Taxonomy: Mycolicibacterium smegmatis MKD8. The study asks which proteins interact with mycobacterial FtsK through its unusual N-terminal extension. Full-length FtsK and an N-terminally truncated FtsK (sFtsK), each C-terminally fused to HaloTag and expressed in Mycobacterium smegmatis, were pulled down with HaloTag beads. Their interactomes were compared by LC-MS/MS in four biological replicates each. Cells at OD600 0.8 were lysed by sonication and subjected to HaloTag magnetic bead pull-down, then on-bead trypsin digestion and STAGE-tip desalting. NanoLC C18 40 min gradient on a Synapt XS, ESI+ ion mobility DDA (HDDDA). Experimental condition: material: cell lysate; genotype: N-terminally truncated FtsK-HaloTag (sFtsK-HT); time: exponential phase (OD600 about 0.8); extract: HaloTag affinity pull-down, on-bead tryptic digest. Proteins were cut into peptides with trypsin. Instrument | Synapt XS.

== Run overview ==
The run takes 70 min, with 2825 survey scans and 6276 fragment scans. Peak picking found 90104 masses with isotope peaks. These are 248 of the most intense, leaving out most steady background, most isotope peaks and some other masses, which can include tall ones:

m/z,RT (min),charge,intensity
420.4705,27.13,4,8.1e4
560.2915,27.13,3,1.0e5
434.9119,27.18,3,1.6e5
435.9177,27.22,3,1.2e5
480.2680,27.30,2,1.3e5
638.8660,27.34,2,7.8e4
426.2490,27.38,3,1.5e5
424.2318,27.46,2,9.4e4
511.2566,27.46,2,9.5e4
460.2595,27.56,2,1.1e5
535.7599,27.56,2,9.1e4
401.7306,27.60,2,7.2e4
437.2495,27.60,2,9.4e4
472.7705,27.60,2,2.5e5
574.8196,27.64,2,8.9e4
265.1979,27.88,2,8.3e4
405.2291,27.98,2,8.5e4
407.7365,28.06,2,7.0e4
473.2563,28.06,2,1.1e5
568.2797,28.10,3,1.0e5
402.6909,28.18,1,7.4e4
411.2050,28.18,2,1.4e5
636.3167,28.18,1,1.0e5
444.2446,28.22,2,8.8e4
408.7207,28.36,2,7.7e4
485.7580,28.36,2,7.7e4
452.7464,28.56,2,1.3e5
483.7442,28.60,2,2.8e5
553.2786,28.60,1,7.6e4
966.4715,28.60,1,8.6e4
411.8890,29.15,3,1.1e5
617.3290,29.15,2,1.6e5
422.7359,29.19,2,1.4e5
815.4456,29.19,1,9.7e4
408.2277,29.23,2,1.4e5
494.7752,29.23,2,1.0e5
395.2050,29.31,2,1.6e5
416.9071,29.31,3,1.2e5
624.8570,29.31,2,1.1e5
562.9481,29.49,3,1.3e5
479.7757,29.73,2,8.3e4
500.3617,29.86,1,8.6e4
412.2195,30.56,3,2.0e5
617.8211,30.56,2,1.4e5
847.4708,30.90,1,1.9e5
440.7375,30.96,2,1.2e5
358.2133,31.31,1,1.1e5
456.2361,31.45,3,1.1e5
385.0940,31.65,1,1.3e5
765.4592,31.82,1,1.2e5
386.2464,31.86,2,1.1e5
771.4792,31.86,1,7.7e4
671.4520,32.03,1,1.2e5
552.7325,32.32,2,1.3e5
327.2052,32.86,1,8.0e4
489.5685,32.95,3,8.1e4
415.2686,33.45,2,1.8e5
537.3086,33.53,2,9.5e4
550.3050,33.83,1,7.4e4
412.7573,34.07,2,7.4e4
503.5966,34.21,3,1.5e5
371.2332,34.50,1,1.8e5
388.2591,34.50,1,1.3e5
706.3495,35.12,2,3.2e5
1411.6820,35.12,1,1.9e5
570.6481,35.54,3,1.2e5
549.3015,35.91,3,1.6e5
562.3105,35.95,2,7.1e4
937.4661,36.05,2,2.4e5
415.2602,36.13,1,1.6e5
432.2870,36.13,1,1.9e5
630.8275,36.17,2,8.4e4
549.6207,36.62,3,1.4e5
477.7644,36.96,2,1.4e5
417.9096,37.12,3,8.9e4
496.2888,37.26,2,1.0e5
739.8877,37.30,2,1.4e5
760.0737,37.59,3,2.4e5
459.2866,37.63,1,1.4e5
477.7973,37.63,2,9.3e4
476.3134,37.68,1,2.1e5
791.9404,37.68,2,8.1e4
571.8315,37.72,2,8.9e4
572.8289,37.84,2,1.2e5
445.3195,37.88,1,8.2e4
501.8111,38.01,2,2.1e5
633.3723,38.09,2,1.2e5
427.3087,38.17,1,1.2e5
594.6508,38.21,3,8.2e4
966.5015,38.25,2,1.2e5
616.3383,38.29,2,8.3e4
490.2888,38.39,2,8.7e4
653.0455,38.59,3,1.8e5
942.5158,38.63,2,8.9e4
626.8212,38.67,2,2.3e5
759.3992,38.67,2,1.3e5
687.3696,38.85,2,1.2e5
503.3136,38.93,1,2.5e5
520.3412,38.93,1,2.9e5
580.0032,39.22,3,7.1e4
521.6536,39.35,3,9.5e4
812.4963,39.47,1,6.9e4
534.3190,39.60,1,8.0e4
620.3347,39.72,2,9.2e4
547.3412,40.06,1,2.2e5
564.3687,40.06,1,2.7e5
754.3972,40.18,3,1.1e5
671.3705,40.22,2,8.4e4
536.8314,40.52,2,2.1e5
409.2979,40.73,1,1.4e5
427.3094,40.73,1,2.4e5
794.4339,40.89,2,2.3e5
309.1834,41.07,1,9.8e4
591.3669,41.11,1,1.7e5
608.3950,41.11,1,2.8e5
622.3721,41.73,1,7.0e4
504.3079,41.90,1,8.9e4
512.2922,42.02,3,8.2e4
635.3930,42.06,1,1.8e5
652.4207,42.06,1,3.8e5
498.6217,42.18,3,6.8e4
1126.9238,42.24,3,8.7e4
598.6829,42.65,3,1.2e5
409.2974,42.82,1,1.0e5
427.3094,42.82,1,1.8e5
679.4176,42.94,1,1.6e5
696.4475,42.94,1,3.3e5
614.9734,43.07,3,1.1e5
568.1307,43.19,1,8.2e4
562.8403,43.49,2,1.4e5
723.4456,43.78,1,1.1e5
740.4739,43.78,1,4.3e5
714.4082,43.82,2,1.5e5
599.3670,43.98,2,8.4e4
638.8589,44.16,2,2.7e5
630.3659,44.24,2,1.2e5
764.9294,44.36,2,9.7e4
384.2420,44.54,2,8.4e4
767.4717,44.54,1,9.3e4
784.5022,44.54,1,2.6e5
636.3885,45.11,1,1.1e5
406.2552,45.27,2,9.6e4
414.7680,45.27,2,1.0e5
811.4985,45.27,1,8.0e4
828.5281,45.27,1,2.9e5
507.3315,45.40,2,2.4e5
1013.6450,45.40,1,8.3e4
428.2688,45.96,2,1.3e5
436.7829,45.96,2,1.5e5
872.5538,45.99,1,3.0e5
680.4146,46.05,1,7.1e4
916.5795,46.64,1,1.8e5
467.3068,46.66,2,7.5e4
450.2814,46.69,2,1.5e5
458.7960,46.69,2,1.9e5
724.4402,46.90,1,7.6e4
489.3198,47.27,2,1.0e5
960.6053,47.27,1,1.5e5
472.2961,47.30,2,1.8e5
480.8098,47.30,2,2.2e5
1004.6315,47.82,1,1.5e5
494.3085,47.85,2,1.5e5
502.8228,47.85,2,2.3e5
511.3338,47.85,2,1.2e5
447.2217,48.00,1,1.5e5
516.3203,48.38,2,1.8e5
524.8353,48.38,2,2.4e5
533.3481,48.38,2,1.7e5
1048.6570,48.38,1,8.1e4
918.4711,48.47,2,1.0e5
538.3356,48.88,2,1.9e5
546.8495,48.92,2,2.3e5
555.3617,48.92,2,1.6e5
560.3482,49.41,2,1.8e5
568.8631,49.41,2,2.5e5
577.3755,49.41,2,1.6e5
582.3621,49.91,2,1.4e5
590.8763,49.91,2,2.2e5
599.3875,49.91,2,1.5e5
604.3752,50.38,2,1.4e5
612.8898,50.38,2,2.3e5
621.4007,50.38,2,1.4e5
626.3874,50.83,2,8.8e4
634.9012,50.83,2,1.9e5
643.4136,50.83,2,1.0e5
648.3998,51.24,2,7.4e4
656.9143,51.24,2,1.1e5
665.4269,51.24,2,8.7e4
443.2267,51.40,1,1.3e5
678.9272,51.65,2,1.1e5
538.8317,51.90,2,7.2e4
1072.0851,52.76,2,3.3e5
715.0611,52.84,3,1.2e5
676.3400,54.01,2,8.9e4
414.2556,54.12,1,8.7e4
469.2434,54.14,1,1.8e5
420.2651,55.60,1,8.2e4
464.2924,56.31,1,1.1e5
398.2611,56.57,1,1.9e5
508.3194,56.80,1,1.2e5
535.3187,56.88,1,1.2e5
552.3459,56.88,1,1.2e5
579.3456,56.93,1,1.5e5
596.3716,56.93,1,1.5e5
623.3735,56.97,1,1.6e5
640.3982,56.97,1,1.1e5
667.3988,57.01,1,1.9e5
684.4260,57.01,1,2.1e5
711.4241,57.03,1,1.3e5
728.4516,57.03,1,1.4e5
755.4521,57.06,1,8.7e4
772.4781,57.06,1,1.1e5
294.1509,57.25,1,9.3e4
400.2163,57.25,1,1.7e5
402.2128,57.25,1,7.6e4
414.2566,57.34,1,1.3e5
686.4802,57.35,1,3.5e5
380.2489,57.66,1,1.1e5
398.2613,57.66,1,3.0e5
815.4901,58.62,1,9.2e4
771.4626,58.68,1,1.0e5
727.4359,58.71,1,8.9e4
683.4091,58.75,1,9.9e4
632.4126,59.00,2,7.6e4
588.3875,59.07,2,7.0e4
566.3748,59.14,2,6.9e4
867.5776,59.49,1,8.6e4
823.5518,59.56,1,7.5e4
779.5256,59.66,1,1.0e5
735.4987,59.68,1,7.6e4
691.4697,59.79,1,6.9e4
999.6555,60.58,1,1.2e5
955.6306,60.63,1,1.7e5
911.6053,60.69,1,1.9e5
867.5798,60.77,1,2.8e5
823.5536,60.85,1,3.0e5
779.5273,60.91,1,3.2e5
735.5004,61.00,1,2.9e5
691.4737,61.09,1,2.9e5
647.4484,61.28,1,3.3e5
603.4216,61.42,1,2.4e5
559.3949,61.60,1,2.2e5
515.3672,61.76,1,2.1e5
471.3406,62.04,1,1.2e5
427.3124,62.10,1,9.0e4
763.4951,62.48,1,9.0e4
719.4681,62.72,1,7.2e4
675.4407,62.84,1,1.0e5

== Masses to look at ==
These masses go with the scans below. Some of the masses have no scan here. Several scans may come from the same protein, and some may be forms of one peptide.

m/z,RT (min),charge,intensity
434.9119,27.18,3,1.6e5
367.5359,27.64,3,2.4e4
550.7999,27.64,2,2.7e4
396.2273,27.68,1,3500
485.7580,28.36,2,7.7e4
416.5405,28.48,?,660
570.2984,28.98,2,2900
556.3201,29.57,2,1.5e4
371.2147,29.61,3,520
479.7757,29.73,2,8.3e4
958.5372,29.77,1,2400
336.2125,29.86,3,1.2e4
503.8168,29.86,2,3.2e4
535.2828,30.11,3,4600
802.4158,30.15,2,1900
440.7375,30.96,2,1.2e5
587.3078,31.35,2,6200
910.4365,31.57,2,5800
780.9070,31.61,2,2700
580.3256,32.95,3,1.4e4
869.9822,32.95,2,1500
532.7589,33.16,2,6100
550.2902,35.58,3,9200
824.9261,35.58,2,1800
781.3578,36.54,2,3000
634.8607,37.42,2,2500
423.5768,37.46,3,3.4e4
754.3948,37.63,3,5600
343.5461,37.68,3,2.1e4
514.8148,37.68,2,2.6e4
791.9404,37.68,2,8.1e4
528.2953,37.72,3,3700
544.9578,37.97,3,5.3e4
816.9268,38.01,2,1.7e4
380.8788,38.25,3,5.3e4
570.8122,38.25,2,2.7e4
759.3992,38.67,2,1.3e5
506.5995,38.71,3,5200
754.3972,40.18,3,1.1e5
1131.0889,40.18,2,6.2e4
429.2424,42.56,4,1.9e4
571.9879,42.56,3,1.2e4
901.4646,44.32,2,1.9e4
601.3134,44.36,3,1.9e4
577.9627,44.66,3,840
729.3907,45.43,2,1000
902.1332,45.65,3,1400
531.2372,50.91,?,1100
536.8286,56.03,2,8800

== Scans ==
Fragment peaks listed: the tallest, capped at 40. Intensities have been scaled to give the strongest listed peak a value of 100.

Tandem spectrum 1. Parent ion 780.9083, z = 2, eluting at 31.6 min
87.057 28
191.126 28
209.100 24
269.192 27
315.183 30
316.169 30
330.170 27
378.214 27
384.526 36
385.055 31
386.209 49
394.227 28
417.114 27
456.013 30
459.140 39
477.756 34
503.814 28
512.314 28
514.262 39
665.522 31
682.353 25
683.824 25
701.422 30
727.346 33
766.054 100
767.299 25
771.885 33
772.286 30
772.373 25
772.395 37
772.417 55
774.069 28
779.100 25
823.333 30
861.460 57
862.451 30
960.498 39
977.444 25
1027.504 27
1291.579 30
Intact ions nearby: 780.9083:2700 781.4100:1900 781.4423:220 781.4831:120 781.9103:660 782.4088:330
Explained peaks: y8 (861.460), y9 +V (960.498), b5 (386.209), b6 +Q (514.262), b8-H2O (682.353), parent-H2O²⁺ (771.885), parent-NH3²⁺ (772.395)
What it could be:
#1 LGSGAQSVDTAAQTVR (highly likely)

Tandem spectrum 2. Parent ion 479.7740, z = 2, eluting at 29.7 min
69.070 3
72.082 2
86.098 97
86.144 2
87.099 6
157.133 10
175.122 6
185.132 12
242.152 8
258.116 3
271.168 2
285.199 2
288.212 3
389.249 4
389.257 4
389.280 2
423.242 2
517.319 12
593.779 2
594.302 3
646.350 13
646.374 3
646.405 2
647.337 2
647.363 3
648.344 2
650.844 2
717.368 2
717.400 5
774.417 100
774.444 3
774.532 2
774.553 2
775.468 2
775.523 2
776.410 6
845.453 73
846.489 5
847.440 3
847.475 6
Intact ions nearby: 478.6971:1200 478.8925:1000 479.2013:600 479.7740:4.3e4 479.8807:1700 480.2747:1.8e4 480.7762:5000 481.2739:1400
Explained peaks: y1 +R (175.122), y3 +TL (389.249), y4 +Q (517.319), y5 +E (646.350), y6 +A (717.400), y7 +G (774.417), y8 +A (845.453), b2 +IA (185.132), b3 +G (242.152), a2 (157.133), Imm-L/I (86.098)
What it could be:
#1 IAGAEQTLR (almost certain)

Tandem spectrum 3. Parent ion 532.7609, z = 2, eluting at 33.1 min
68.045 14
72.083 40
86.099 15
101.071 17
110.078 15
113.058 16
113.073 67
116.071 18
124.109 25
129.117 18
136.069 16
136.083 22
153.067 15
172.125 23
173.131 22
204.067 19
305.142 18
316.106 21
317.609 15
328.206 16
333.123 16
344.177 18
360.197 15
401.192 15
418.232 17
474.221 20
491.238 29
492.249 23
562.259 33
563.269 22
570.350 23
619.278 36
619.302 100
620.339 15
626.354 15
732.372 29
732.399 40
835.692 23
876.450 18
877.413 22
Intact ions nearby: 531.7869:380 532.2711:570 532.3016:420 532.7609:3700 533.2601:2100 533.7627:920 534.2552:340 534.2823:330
Explained peaks: y3 +QGR (360.197), y4 +M (491.238), y6 +GA (619.302), y7 +L (732.372), y9 +GS (876.450), b4 (333.123), y4-NH3 (474.221), Imm-L/I (86.099), Imm-Q (101.071)
What it could be:
#1 GMGSLGAMQGR (highly likely)

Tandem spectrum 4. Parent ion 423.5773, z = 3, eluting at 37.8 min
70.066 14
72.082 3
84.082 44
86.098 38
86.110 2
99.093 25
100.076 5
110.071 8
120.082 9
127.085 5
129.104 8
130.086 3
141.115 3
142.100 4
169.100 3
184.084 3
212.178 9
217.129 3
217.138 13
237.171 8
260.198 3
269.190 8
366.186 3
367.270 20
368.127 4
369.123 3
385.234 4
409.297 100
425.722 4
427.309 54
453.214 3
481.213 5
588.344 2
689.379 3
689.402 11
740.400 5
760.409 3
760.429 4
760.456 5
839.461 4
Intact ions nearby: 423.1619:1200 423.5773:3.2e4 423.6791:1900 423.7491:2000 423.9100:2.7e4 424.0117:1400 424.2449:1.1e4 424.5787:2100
Explained peaks: y2 +LK (260.198), y6 (740.400), y7 +V (839.461), y1-H2O (129.104), y1-NH3 (130.086), b2-NH3 (169.100), Imm-P (70.066), Imm-V (72.082), Imm-K-NH3 (84.082), Imm-L/I (86.098), Imm-H (110.071), Imm-F (120.082)
What it could be:
#1 KGPFVDDHLLK (highly likely)

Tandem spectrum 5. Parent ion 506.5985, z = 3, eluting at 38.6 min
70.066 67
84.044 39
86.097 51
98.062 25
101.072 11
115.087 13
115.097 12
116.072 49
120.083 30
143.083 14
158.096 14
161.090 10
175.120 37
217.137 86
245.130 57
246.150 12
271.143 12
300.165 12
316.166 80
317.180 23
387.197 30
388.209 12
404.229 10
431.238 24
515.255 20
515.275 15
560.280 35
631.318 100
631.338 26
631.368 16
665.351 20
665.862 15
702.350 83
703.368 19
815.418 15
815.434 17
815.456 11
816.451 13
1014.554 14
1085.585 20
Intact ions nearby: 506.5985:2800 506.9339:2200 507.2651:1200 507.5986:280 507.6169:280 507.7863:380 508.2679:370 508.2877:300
Explained peaks: y1 +R (175.120), y4 +NAA (431.238), y5 +E (560.280), y6 +A (631.318), y6²⁺ (316.166), y7 +A (702.350), y8 +L (815.434), y11 +AAQ (1085.585), y13²⁺ +PF (665.351), y1-NH3 (158.096), y3-NH3 (300.165), a2 (161.090), int AA-CO (115.087), int AA (143.083), int PF (245.130), int AAQ (271.143), Imm-P (70.066), Imm-E-H2O (84.044), Imm-L/I (86.097), Imm-Q (101.072), Imm-F (120.083)
What it could be:
#1 STPFAAQLAAENAAR (almost certain)

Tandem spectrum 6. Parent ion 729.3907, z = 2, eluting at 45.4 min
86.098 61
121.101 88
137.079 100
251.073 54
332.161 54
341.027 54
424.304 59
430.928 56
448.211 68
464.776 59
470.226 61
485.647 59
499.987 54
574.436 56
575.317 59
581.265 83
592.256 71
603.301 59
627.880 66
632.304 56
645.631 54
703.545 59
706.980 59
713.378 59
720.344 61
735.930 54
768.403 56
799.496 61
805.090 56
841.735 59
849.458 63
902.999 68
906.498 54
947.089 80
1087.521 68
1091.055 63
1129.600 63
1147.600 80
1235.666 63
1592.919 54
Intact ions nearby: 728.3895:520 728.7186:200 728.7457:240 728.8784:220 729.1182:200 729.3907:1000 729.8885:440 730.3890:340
Explained peaks: y5 (603.301), y11 (1129.600), b7 (713.378), Imm-L/I (86.098)
What it could be:
#1 QSLEAALAAVEEAR (about even)
#2 GPGPGPGPGKGKGHEK at M+1 (less likely)

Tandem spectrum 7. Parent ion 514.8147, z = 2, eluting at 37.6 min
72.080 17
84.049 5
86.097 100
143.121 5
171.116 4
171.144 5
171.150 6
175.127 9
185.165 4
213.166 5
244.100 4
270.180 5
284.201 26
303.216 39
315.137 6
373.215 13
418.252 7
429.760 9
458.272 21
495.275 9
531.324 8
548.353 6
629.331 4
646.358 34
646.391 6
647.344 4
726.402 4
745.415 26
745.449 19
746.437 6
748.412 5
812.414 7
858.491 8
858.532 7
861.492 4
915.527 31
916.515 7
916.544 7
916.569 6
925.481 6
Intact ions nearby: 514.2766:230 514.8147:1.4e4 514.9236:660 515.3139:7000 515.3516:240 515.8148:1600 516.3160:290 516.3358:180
Explained peaks: y2 +KR (303.216), y4 +LD (531.324), y5 +D (646.358), y6 +V (745.415), y6²⁺ (373.215), y7 +L (858.491), y7²⁺ (429.760), y8 +G (915.527), y8²⁺ (458.272), b2 +LG (171.116), b3 +L (284.201), b7 (726.402), y5-NH3 (629.331), int GLV (270.180), Imm-V (72.080), Imm-L/I (86.097)
What it could be:
#1 LGLVDLDKR (almost certain)

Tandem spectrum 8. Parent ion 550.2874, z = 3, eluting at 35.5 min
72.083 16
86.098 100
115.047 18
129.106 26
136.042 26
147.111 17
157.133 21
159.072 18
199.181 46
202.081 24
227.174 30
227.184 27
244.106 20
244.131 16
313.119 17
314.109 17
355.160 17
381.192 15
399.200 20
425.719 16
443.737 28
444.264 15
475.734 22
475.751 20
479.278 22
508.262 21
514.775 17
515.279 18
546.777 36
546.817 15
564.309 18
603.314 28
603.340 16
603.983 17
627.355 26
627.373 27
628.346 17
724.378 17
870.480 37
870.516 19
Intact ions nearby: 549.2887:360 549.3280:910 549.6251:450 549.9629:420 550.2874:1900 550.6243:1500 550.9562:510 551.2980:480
Explained peaks: y8²⁺ (475.734), y10²⁺ +AA (546.777), y11²⁺ +L (603.314), y13²⁺ +EI (724.378), b2 +SN (202.081), y8-CH4SO²⁺ (443.737), y10-CH4SO²⁺ (514.775), Imm-L/I (86.098), y10-CH4SO²⁺ iso1 (515.279)
What it could be:
#1 SNEILAATGIDKNM[+15.9949]R (highly likely)

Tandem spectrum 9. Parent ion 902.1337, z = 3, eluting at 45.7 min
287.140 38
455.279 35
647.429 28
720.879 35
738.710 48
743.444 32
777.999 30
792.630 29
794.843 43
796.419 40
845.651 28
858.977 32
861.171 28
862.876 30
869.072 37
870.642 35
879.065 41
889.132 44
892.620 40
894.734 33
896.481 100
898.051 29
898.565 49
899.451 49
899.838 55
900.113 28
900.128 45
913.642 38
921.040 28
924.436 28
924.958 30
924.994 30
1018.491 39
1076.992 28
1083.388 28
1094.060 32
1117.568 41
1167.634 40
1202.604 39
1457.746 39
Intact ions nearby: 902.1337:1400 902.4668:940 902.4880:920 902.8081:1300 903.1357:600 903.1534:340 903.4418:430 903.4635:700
Explained peaks: b26²⁺ (1117.568), y28-NH3²⁺ (1202.604)
What it could be:
#1 VIASTGADAAAALSGAVGAMSGPLHGGAPAR (about even)
#2 KTAAAPAEKPAAAEAEAPAETAAAAEPAK (less likely)

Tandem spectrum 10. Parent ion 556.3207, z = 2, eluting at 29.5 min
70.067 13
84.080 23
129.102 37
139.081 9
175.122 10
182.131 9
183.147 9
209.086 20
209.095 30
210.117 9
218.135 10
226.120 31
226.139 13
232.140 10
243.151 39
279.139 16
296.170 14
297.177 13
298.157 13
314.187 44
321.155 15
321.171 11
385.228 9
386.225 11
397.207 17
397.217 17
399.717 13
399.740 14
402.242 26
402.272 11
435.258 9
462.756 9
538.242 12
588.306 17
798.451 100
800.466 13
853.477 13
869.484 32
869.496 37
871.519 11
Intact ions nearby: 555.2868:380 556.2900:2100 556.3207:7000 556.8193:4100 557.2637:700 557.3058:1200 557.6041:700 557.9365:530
Explained peaks: y1 +R (175.122), y2 +G (232.140), y4 +VA (402.242), y6 +AD (588.306), y8 +PI (798.451), y9 +A (869.484), b3 +NKA (314.187), b2-NH3 (226.120), b3-H2O (296.170), int PIAD (397.207), Imm-P (70.067), Imm-K-NH3 (84.080)
What it could be:
#1 NKAPIADVAGR (almost certain)

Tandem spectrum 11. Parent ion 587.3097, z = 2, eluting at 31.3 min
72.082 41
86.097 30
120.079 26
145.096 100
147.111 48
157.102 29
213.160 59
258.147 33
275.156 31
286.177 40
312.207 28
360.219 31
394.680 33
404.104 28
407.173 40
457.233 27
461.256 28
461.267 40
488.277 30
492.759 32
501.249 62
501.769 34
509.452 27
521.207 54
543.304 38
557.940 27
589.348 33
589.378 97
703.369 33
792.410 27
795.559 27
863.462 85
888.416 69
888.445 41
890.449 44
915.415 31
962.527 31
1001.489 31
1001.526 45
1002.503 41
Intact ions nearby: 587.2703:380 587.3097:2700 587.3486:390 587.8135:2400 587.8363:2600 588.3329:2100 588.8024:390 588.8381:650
Explained peaks: y1 +K (147.111), y3 +WQ (461.256), y5 +QN (703.369), y7 +GQ (888.445), y8 +L (1001.526), b3 +TAL (286.177), y2-NH3 (258.147), y8-NH3²⁺ (492.759), a2 (145.096), Imm-L/I (86.097)
What it could be:
#1 TALGQQNWQK (highly likely)

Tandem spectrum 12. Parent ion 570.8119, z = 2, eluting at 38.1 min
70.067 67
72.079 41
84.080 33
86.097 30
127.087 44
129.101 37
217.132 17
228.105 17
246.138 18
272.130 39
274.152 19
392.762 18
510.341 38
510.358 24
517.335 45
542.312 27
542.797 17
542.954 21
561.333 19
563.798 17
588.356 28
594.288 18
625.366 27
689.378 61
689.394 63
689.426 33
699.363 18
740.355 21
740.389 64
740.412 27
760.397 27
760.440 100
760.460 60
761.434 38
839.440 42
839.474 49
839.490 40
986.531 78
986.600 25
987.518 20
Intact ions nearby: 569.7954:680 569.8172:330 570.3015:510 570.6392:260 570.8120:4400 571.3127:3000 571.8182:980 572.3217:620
Explained peaks: y4 (510.341), y5 +D (625.366), y6 +D (740.389), y8 +FV (986.531), y1-H2O (129.101), a2 (127.087), a3 (274.152), Imm-P (70.067), Imm-V (72.079), Imm-K-NH3 (84.080), Imm-L/I (86.097)
What it could be:
#1 GPFVDDHLLK (almost certain)

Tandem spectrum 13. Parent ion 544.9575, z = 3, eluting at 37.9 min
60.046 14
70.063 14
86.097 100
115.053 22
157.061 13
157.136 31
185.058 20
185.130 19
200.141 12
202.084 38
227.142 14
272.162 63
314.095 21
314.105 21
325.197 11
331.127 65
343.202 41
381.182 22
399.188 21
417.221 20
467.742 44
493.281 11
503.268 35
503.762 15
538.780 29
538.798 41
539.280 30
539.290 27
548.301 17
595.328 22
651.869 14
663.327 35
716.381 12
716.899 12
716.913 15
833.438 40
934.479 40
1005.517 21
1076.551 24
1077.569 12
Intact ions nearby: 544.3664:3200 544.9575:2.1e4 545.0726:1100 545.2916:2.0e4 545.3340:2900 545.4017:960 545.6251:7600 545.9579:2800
Compared with scan 8, the neutral mass is about 15.99 Da lighter. The peaks in common include scan 8's b2. Shifted by that mass, divided by the ion's charge: scan 8's y8²⁺ to 467.742, y10²⁺ to 538.780, y11²⁺ to 595.328, y13²⁺ to 716.381.
Explained peaks: y4 (548.301), y5 +D (663.327), y7 +GI (833.438), y7²⁺ (417.221), y8 +T (934.479), y8²⁺ (467.742), y9 +A (1005.517), y9²⁺ (503.268), y10 +A (1076.551), y10²⁺ (538.780), y11²⁺ +L (595.328), y12²⁺ +I (651.869), y13²⁺ +E (716.381), b2 +SN (202.084), b3 +E (331.127), b2-NH3 (185.058), b3-NH3 (314.095), b5-H2O (539.290), parent-NH3³⁺ (539.280), int LA-CO (157.136), int LA (185.130), int TGI (272.162), int ATGI (343.202), Imm-L/I (86.097)
What it could be:
#1 SNEILAATGIDKNMR (almost certain)

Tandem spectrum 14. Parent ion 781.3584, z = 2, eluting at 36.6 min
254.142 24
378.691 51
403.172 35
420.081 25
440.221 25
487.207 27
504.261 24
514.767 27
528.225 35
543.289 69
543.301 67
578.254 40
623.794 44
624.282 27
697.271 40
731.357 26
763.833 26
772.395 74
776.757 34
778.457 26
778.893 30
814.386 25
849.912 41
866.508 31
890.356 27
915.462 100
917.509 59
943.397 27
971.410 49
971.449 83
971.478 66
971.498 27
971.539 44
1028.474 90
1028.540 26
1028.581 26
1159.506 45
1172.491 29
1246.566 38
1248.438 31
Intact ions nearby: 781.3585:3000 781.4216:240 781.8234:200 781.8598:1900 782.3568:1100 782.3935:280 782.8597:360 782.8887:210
Explained peaks: y5 (543.289), y9 (971.449), y10 +G (1028.474), y11 +M (1159.506), y12 +S (1246.566), y12²⁺ (623.794)
What it could be:
#1 SEVSMGPMAEPVDGR (highly likely)

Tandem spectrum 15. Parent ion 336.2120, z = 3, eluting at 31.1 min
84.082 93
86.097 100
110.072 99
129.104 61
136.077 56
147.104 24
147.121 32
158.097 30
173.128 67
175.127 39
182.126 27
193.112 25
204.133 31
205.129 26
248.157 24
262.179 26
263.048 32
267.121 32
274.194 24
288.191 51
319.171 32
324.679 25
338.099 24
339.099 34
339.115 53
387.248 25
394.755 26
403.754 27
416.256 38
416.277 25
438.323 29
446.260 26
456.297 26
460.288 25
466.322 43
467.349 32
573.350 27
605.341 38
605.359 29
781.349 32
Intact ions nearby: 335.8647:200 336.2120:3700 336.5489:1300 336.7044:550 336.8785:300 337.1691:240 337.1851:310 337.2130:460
Explained peaks: y2 +GK (204.133), y7²⁺ (403.754), y8²⁺ +L (460.288), b4 (456.297), y1-H2O (129.104), a2 (173.128), Imm-K-NH3 (84.082), Imm-L/I (86.097), Imm-H (110.072)
What it could be:
#1 SLVRPLHGK (highly likely)

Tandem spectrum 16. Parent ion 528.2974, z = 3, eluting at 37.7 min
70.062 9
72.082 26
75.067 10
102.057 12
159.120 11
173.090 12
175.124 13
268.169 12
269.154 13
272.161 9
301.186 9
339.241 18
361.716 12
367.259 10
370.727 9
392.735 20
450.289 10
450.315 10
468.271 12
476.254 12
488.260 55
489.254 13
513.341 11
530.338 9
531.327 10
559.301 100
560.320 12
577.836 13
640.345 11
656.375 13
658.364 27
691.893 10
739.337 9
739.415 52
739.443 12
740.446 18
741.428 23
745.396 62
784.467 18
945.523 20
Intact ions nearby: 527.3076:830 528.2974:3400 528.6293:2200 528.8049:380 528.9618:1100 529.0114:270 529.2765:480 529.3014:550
Explained peaks: y4 (488.260), y5 +A (559.301), y6 +V (658.364), y7 +S (745.396), y9 +TV (945.523), y13²⁺ (656.375), y14²⁺ +A (691.893), a2 (173.090), int PGL (268.169), Imm-V (72.082)
What it could be:
#1 AEAPGLVTVSVAGQQR (highly likely)

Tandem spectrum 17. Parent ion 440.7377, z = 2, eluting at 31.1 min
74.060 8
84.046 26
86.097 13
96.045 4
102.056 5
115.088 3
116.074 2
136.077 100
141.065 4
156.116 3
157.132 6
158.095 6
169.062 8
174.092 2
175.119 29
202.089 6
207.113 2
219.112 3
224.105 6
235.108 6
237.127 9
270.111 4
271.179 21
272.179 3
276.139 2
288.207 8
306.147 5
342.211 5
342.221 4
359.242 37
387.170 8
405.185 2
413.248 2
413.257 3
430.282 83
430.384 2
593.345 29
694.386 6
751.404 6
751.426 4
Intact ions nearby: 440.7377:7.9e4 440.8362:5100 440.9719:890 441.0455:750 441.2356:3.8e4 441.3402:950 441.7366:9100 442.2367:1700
Explained peaks: y1 +R (175.119), y2 +L (288.207), y3 +A (359.242), y4 +A (430.282), y5 +Y (593.345), y6 +T (694.386), y7 +G (751.404), y1-NH3 (158.095), y2-NH3 (271.179), y3-NH3 (342.211), y4-NH3 (413.248), b2-H2O (169.062), b3-H2O (270.111), a1 (102.056), int YA-CO (207.113), int YA (235.108), int YAA (306.147), Imm-T (74.060), Imm-E-H2O (84.046), Imm-L/I (86.097), Imm-Y (136.077)
What it could be:
#1 EGTYAALR (almost certain)

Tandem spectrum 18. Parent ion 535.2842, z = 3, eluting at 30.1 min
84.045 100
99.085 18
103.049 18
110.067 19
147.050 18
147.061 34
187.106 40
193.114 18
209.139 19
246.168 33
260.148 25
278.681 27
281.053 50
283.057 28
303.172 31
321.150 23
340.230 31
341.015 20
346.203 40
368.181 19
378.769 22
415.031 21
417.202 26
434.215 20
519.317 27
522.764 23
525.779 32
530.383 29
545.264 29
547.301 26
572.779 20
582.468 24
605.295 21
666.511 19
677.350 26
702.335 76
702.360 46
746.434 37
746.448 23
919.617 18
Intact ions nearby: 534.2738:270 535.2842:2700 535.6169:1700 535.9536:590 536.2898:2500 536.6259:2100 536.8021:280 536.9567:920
Explained peaks: y5 (605.295), y6 +P (702.335), b3 +YRN (434.215), b4 +I (547.301), Imm-E-H2O (84.045)
What it could be:
#1 YRNIQVQPTEEAR (highly likely)

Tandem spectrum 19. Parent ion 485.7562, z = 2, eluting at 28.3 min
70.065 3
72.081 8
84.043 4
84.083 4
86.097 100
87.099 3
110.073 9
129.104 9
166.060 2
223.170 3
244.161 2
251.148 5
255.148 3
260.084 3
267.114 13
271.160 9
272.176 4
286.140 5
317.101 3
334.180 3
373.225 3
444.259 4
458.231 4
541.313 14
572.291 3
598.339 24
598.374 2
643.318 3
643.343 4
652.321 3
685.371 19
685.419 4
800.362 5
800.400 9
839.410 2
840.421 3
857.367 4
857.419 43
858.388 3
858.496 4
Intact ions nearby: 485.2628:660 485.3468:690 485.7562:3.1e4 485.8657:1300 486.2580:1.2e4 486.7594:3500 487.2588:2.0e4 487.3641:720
Explained peaks: y2 +PR (272.176), y3 +T (373.225), y4 +A (444.259), y5 +P (541.313), y5²⁺ (271.160), y6 +G (598.339), y7 +S (685.371), y8 +D (800.400), y9 +G (857.419), b3 +IGD (286.140), y2-NH3 (255.148), y7-H2O²⁺ (334.180), y9-H2O (839.410), Imm-P (70.065), Imm-L/I (86.097), Imm-L/I iso1 (87.099)
What it could be:
#1 IGDSGPATPR (almost certain)

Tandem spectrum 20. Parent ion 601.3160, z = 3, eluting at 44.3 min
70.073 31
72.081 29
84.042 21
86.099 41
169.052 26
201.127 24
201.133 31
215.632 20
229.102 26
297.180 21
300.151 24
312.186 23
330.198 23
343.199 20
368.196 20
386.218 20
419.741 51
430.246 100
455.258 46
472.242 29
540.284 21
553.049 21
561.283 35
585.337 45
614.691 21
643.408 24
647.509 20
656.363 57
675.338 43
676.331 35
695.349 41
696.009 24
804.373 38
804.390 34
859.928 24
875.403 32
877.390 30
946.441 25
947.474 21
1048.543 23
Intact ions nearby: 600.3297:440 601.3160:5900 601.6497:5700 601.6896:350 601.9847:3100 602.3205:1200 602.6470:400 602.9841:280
Explained peaks: y4 (430.246), y5 +M (561.283), y6 +N (675.338), y7 +E (804.373), y8 +A (875.403), y9 +A (946.441), b7 (656.363), int AAVT (343.199), Imm-V (72.081), Imm-L/I (86.099)
What it could be:
#1 LTDLAAAVTAAENMPSAR (highly likely)

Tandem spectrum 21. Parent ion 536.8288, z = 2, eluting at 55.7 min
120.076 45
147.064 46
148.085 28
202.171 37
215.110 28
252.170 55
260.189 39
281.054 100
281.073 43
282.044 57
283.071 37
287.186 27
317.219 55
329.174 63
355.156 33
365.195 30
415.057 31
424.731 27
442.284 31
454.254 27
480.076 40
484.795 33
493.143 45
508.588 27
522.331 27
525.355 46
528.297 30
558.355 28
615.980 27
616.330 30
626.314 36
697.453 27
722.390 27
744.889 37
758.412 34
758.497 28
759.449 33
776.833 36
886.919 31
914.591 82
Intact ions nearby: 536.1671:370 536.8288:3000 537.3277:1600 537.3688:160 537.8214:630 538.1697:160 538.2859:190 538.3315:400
Explained peaks: y3 +LGK (317.219), y5 +QL (558.355), y10-NH3²⁺ (484.795), b7-NH3 (626.314)
What it could be:
#1 SAGVSIQLLGK (about even)

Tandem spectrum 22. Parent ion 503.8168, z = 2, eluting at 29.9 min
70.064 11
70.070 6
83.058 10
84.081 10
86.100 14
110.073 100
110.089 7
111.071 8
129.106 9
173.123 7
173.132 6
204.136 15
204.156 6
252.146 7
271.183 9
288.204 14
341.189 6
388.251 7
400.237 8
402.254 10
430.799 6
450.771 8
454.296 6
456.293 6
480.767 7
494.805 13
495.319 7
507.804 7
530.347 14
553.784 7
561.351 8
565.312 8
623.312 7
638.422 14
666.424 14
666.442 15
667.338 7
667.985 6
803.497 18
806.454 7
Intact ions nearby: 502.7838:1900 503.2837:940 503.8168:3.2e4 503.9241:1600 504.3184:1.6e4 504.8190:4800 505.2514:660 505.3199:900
Explained peaks: y2 +GK (204.136), y3 +H (341.189), b4 (456.293), b6 +PL (666.424), b7 +H (803.497), b7²⁺ (402.254), a2 (173.132), parent-H2O²⁺ (494.805), Imm-P (70.064), Imm-K-NH3 (84.081), Imm-H (110.073)
What it could be:
#1 SLVRPLHGK (more likely than not)

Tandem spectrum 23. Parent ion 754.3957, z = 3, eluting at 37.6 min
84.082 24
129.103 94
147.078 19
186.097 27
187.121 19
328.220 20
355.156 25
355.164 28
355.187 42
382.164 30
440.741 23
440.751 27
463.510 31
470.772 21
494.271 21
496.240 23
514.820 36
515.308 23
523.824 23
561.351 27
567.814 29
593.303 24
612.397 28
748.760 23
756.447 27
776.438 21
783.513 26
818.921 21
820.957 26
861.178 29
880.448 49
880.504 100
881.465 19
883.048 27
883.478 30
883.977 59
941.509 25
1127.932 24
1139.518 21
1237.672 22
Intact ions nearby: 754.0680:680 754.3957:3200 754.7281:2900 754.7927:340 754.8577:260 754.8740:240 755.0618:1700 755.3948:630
Explained peaks: y8 (880.504), y8²⁺ (440.751), y10²⁺ +IK (561.351), y17²⁺ (883.478), b5 (496.240), Imm-K-NH3 (84.082), y17²⁺ iso1 (883.977)
What it could be:
#1 [-17.0265]-QGDVIESGANADIKPGNNLPLR (about even)

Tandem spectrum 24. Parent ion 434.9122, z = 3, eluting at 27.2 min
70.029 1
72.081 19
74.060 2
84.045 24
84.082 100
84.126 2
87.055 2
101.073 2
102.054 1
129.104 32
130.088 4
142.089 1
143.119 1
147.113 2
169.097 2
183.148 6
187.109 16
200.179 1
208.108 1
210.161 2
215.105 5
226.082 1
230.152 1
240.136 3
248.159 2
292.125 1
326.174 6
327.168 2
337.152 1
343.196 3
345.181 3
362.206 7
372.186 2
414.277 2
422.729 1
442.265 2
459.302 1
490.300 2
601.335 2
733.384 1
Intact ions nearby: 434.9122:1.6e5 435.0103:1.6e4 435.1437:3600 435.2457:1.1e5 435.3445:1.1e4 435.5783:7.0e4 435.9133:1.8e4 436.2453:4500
Explained peaks: y1 +K (147.113), y1²⁺ (74.060), y2 +T (248.159), y3 +N (362.206), y4 +K (490.300), y6 +NE (733.384), b3 +KVD (343.196), b4 +V (442.265), y1-H2O (129.104), y1-NH3 (130.088), y2-H2O (230.152), y3-NH3 (345.181), y5-H2O (601.335), b2-H2O (210.161), b3-NH3 (326.174), a2 (200.179), int NEK (372.186), Imm-V (72.081), Imm-E-H2O (84.045), Imm-K-NH3 (84.082), Imm-N (87.055), Imm-E (102.054)
What it could be:
#1 KVDVQNEKNTK (almost certain)

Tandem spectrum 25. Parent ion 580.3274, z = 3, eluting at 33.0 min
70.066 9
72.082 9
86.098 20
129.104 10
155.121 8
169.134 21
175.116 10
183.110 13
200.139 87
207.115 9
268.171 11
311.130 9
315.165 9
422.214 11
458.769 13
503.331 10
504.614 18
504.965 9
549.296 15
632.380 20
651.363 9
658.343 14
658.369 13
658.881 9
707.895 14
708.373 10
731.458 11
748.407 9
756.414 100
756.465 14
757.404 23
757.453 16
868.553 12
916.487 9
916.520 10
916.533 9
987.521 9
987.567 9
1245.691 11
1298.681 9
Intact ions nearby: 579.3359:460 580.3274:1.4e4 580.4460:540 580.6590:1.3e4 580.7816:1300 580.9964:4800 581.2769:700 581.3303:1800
Explained peaks: y1 +R (175.116), y4 +TVK (503.331), y5 +E (632.380), y8 +GQV (916.520), y8²⁺ (458.769), y9 +A (987.567), y12²⁺ +AEQ (658.343), y13²⁺ +V (707.895), y14²⁺ +P (756.414), y14³⁺ (504.614), y10-H2O²⁺ (549.296), y12-NH3 (1298.681), a2 (200.139), Imm-P (70.066), Imm-V (72.082), Imm-L/I (86.098)
What it could be:
#1 NLPVAEQAGQVETVKR (almost certain)

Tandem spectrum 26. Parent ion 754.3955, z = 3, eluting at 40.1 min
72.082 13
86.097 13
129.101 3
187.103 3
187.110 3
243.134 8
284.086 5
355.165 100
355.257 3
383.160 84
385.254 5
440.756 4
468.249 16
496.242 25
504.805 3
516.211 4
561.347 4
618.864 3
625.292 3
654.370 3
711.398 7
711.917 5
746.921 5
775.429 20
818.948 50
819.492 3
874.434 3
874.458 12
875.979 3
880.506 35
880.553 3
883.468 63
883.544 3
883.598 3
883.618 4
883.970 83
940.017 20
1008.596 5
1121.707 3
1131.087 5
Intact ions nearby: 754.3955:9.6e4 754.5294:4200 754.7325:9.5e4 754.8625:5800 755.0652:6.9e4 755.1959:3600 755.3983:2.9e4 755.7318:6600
Explained peaks: y3 +PLR (385.254), y8 (880.506), y8²⁺ (440.756), y9 +K (1008.596), y9²⁺ (504.805), y10 +I (1121.707), y10²⁺ (561.347), y11²⁺ +D (618.864), y12²⁺ +A (654.370), y13²⁺ +N (711.398), y14²⁺ +A (746.921), y15²⁺ +G (775.429), y16²⁺ +S (818.948), y17²⁺ +E (883.468), y18²⁺ +I (940.017), b3 +[-17.0265]-QGD (284.086), b4 +V (383.160), b5 +I (496.242), b6 +E (625.292), y17-H2O²⁺ (874.458), a4 (355.165), a5 (468.249), parent²⁺ (1131.087), int IE (243.134), Imm-V (72.082), Imm-L/I (86.097)
What it could be:
#1 [-17.0265]-QGDVIESGANADIKPGNNLPLR (almost certain)

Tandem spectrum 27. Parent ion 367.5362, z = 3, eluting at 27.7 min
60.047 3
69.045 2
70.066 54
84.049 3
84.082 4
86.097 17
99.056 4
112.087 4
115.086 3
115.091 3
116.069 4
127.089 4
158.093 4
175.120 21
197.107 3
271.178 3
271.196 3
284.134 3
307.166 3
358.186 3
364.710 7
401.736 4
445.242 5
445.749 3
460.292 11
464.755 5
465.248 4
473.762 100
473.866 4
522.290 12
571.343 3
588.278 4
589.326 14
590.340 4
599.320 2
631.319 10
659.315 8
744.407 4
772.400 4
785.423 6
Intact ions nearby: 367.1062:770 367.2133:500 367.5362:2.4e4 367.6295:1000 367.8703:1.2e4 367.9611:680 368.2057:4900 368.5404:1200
Explained peaks: y1 +R (175.120), y4 +TAI (460.292), y5 +E (589.326), y7²⁺ +GR (401.736), y8²⁺ +S (445.242), y9²⁺ +G (473.762), y10²⁺ +P (522.290), y1-NH3 (158.093), y2-NH3 (271.178), y6-NH3²⁺ (364.710), y7-NH3 (785.423), y9-H2O²⁺ (464.755), y9-NH3²⁺ (465.248), a2 (127.089), int GSGR (358.186), Imm-P (70.066), Imm-L/I (86.097), Imm-R-NH3 (112.087)
What it could be:
#1 GPGSGRETAIR (almost certain)

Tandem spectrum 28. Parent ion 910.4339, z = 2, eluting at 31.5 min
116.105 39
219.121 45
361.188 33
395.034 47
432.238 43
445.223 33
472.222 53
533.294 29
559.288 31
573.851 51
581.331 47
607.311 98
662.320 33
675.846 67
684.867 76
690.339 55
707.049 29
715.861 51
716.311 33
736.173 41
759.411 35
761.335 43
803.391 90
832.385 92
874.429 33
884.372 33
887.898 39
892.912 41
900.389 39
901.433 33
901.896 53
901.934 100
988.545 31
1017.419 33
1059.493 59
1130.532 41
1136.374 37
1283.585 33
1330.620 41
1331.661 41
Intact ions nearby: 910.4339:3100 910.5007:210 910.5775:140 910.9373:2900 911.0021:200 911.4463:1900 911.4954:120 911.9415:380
Explained peaks: y8 (803.391), y9 +A (874.429), y11 +AN (1059.493), y12 +A (1130.532), y14 +AE (1330.620), b4 (361.188), b8 (761.335), b9 +A (832.385), b5-H2O (472.222), b14-NH3 (1283.585), parent-H2O²⁺ (901.433), parent-NH3²⁺ (901.934)
What it could be:
#1 FAAAEAEAANAPVSNGSSR (highly likely)

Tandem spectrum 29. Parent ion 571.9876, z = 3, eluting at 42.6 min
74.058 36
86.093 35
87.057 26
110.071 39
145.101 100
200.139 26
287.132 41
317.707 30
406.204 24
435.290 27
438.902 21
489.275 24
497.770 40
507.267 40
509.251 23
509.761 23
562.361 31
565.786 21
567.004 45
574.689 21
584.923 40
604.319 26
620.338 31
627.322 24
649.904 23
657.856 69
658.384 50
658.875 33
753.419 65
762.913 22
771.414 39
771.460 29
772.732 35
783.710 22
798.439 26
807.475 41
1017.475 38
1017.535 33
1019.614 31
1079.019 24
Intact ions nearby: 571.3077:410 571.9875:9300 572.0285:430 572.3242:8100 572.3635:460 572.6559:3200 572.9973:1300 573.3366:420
Explained peaks: y4 (489.275), y8²⁺ (509.251), y9²⁺ +L (565.786), y11²⁺ +AL (657.856), y13²⁺ +NI (771.414), b3 +TAN (287.132), y13-NH3²⁺ (762.913), y14-NH3²⁺ (798.439), b11-H2O²⁺ (604.319), Imm-L/I (86.093), Imm-H (110.071)
What it could be:
#1 TANIALLHYLDGEKR (highly likely)

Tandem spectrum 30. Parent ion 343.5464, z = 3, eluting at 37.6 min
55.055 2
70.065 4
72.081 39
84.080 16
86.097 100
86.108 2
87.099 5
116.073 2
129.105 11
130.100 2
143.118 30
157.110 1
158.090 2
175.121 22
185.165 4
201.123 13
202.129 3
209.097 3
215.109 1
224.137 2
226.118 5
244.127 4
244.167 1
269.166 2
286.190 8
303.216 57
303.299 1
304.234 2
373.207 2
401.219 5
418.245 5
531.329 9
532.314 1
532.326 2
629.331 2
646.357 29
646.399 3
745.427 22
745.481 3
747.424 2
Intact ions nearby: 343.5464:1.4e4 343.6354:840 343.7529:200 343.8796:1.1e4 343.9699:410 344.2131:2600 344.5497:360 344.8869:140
The same neutral mass as scan 7, at another charge and at about the same time. Shared peaks include scan 7's y2, y4, y5 and y6.
Explained peaks: y1 +R (175.121), y2 +K (303.216), y3 +D (418.245), y4 +L (531.329), y5 +D (646.357), y6 +V (745.427), y1-H2O (157.110), y2-NH3 (286.190), y3-NH3 (401.219), y5-NH3 (629.331), a2 (143.118), Imm-V (72.081), Imm-K-NH3 (84.080), Imm-L/I (86.097), Imm-L/I iso1 (87.099)
What it could be:
#1 LGLVDLDKR (almost certain)

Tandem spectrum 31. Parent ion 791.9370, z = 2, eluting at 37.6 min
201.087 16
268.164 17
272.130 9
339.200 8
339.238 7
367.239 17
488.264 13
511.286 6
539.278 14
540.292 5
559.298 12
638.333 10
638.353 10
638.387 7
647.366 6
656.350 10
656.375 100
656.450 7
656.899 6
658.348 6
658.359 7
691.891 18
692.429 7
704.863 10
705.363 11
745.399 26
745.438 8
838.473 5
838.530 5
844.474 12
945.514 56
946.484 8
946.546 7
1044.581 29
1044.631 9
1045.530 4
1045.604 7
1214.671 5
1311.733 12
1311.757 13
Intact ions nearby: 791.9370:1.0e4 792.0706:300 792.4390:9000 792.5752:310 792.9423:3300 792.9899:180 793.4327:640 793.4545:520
The same neutral mass as scan 16, in a different charge state and at about the same time. Shared peaks include scan 16's y4, y5, y6, y7, y9, y13²⁺ and y14²⁺.
Explained peaks: y4 (488.264), y5 +A (559.298), y6 +V (658.359), y7 +S (745.399), y8 +V (844.474), y9 +T (945.514), y10 +V (1044.581), y12 +GL (1214.671), y13 +P (1311.733), y13²⁺ (656.375), y14²⁺ +A (691.891), b2 +AE (201.087), b6 (539.278), b7 +V (638.353), b9 +TV (838.473), y13-H2O²⁺ (647.366), a6 (511.286), int PGL (268.164)
What it could be:
#1 AEAPGLVTVSVAGQQR (almost certain)

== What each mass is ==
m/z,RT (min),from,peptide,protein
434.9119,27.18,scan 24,KVDVQNEKNTK,rpsS
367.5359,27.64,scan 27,GPGSGRETAIR,rpsK
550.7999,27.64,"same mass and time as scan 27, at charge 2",GPGSGRETAIR,rpsK
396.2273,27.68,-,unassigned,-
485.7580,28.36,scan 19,IGDSGPATPR,"von Willebrand factor, type A (I7GBT4)"
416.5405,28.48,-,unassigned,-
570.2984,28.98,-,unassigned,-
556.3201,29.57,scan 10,NKAPIADVAGR,rpoC
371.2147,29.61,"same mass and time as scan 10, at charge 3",NKAPIADVAGR,rpoC
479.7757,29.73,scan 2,IAGAEQTLR,Uncharacterized protein (A0A2U9PZN2)
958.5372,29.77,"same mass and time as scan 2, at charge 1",IAGAEQTLR,Uncharacterized protein (A0A2U9PZN2)
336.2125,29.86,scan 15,SLVRPLHGK,rplB
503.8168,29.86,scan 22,SLVRPLHGK (uncertain),"rplB, if the peptide is right"
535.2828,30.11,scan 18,YRNIQVQPTEEAR,rpoC
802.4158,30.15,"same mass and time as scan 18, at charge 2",YRNIQVQPTEEAR,rpoC
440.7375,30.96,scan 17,EGTYAALR,rplB
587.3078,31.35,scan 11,TALGQQNWQK,"von Willebrand factor, type A (I7GBT4)"
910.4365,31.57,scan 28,FAAAEAEAANAPVSNGSSR,rpsA
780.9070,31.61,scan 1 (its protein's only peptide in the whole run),LGSGAQSVDTAAQTVR,Pyridine nucleotide-disulfide oxidoreductase (A0A2U9PL15) (rests on one peptide)
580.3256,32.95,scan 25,NLPVAEQAGQVETVKR,guaB
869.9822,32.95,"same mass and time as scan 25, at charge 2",NLPVAEQAGQVETVKR,guaB
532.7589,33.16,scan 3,GMGSLGAMQGR,guaB
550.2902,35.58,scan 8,SNEILAATGIDKNM[+15.9949]R,rpsM
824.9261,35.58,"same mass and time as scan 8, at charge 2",SNEILAATGIDKNM[+15.9949]R,rpsM
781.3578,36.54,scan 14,SEVSMGPMAEPVDGR,"von Willebrand factor, type A (I7GBT4)"
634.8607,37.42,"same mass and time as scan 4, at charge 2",KGPFVDDHLLK,rpsS
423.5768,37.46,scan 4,KGPFVDDHLLK,rpsS
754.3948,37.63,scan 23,[-17.0265]-QGDVIESGANADIKPGNNLPLR (uncertain),"rplB, if the peptide is right"
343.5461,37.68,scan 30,LGLVDLDKR,rpmF
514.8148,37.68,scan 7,LGLVDLDKR,rpmF
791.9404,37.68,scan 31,AEAPGLVTVSVAGQQR,rpmF
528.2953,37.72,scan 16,AEAPGLVTVSVAGQQR,rpmF
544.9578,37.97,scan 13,SNEILAATGIDKNMR,rpsM
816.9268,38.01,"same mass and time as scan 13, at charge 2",SNEILAATGIDKNMR,rpsM
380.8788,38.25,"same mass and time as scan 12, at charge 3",GPFVDDHLLK,rpsS
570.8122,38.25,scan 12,GPFVDDHLLK,rpsS
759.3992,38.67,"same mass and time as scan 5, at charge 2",STPFAAQLAAENAAR,rpsK
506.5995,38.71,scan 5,STPFAAQLAAENAAR,rpsK
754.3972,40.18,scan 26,[-17.0265]-QGDVIESGANADIKPGNNLPLR,rplB
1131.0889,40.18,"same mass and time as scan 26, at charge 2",[-17.0265]-QGDVIESGANADIKPGNNLPLR,rplB
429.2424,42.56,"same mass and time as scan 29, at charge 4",TANIALLHYLDGEKR,rplB
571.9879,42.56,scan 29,TANIALLHYLDGEKR,rplB
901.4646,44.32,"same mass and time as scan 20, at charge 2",LTDLAAAVTAAENMPSAR,Uncharacterized protein (A0A2U9PZN2)
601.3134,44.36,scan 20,LTDLAAAVTAAENMPSAR,Uncharacterized protein (A0A2U9PZN2)
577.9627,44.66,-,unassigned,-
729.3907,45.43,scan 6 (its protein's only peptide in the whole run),QSLEAALAAVEEAR (uncertain),"Cystathionine gamma-synthase (A0A2U9PWE2), if the peptide is right (rests on one peptide)"
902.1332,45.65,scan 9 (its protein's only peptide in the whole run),VIASTGADAAAALSGAVGAMSGPLHGGAPAR (uncertain),"citrate synthase (unknown stereospecificity) (A0A2U9PXK7), if the peptide is right (rests on one peptide)"
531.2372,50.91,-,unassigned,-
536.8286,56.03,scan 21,SAGVSIQLLGK (uncertain),"rplB, if the peptide is right"

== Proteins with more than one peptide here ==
- Scans 2 and 20: 2 peptides of Uncharacterized protein (D806_063190, A0A2U9PZN2). These scans cover residues 144-152 and 175-192 of its 218 residues.
- Scans 3 and 25: 2 peptides of Inosine-5'-monophosphate dehydrogenase (guaB, A0A2U9PLI7). These scans cover residues 93-108 and 407-417 of its 513 residues.
- Scans 4, 12 and 24: 3 peptides of Small ribosomal subunit protein uS19 (rpsS, A0QSD5). These scans cover residues 7-28 of its 93 residues.
- Scans 5 and 27: 2 peptides of Small ribosomal subunit protein uS11 (rpsK, A0QSL6). These scans cover residues 67-81 and 97-107 of its 138 residues.
- Scans 7, 16, 30 and 31: 2 peptides of Large ribosomal subunit protein bL32 (rpmF, A0R3I9). These scans cover residues 22-37 and 49-57 of its 57 residues.
- Scans 10 and 18: 2 peptides of DNA-directed RNA polymerase subunit beta' (rpoC, A0QS66). These scans cover residues 1043-1053 and 1268-1280 of its 1317 residues.
- Scans 11, 14 and 19: 3 peptides of von Willebrand factor, type A (MSMEI_3556, I7GBT4). These scans cover residues 41-50, 349-358 and 624-638 of its 762 residues.
- Scans 15, 17, 26 and 29: 4 peptides of Large ribosomal subunit protein uL2 (rplB, A0QSD4). These scans cover residues 32-40, 89-103, 113-134 and 169-176 of its 278 residues. Scans 21, 22 and 23 may belong here too.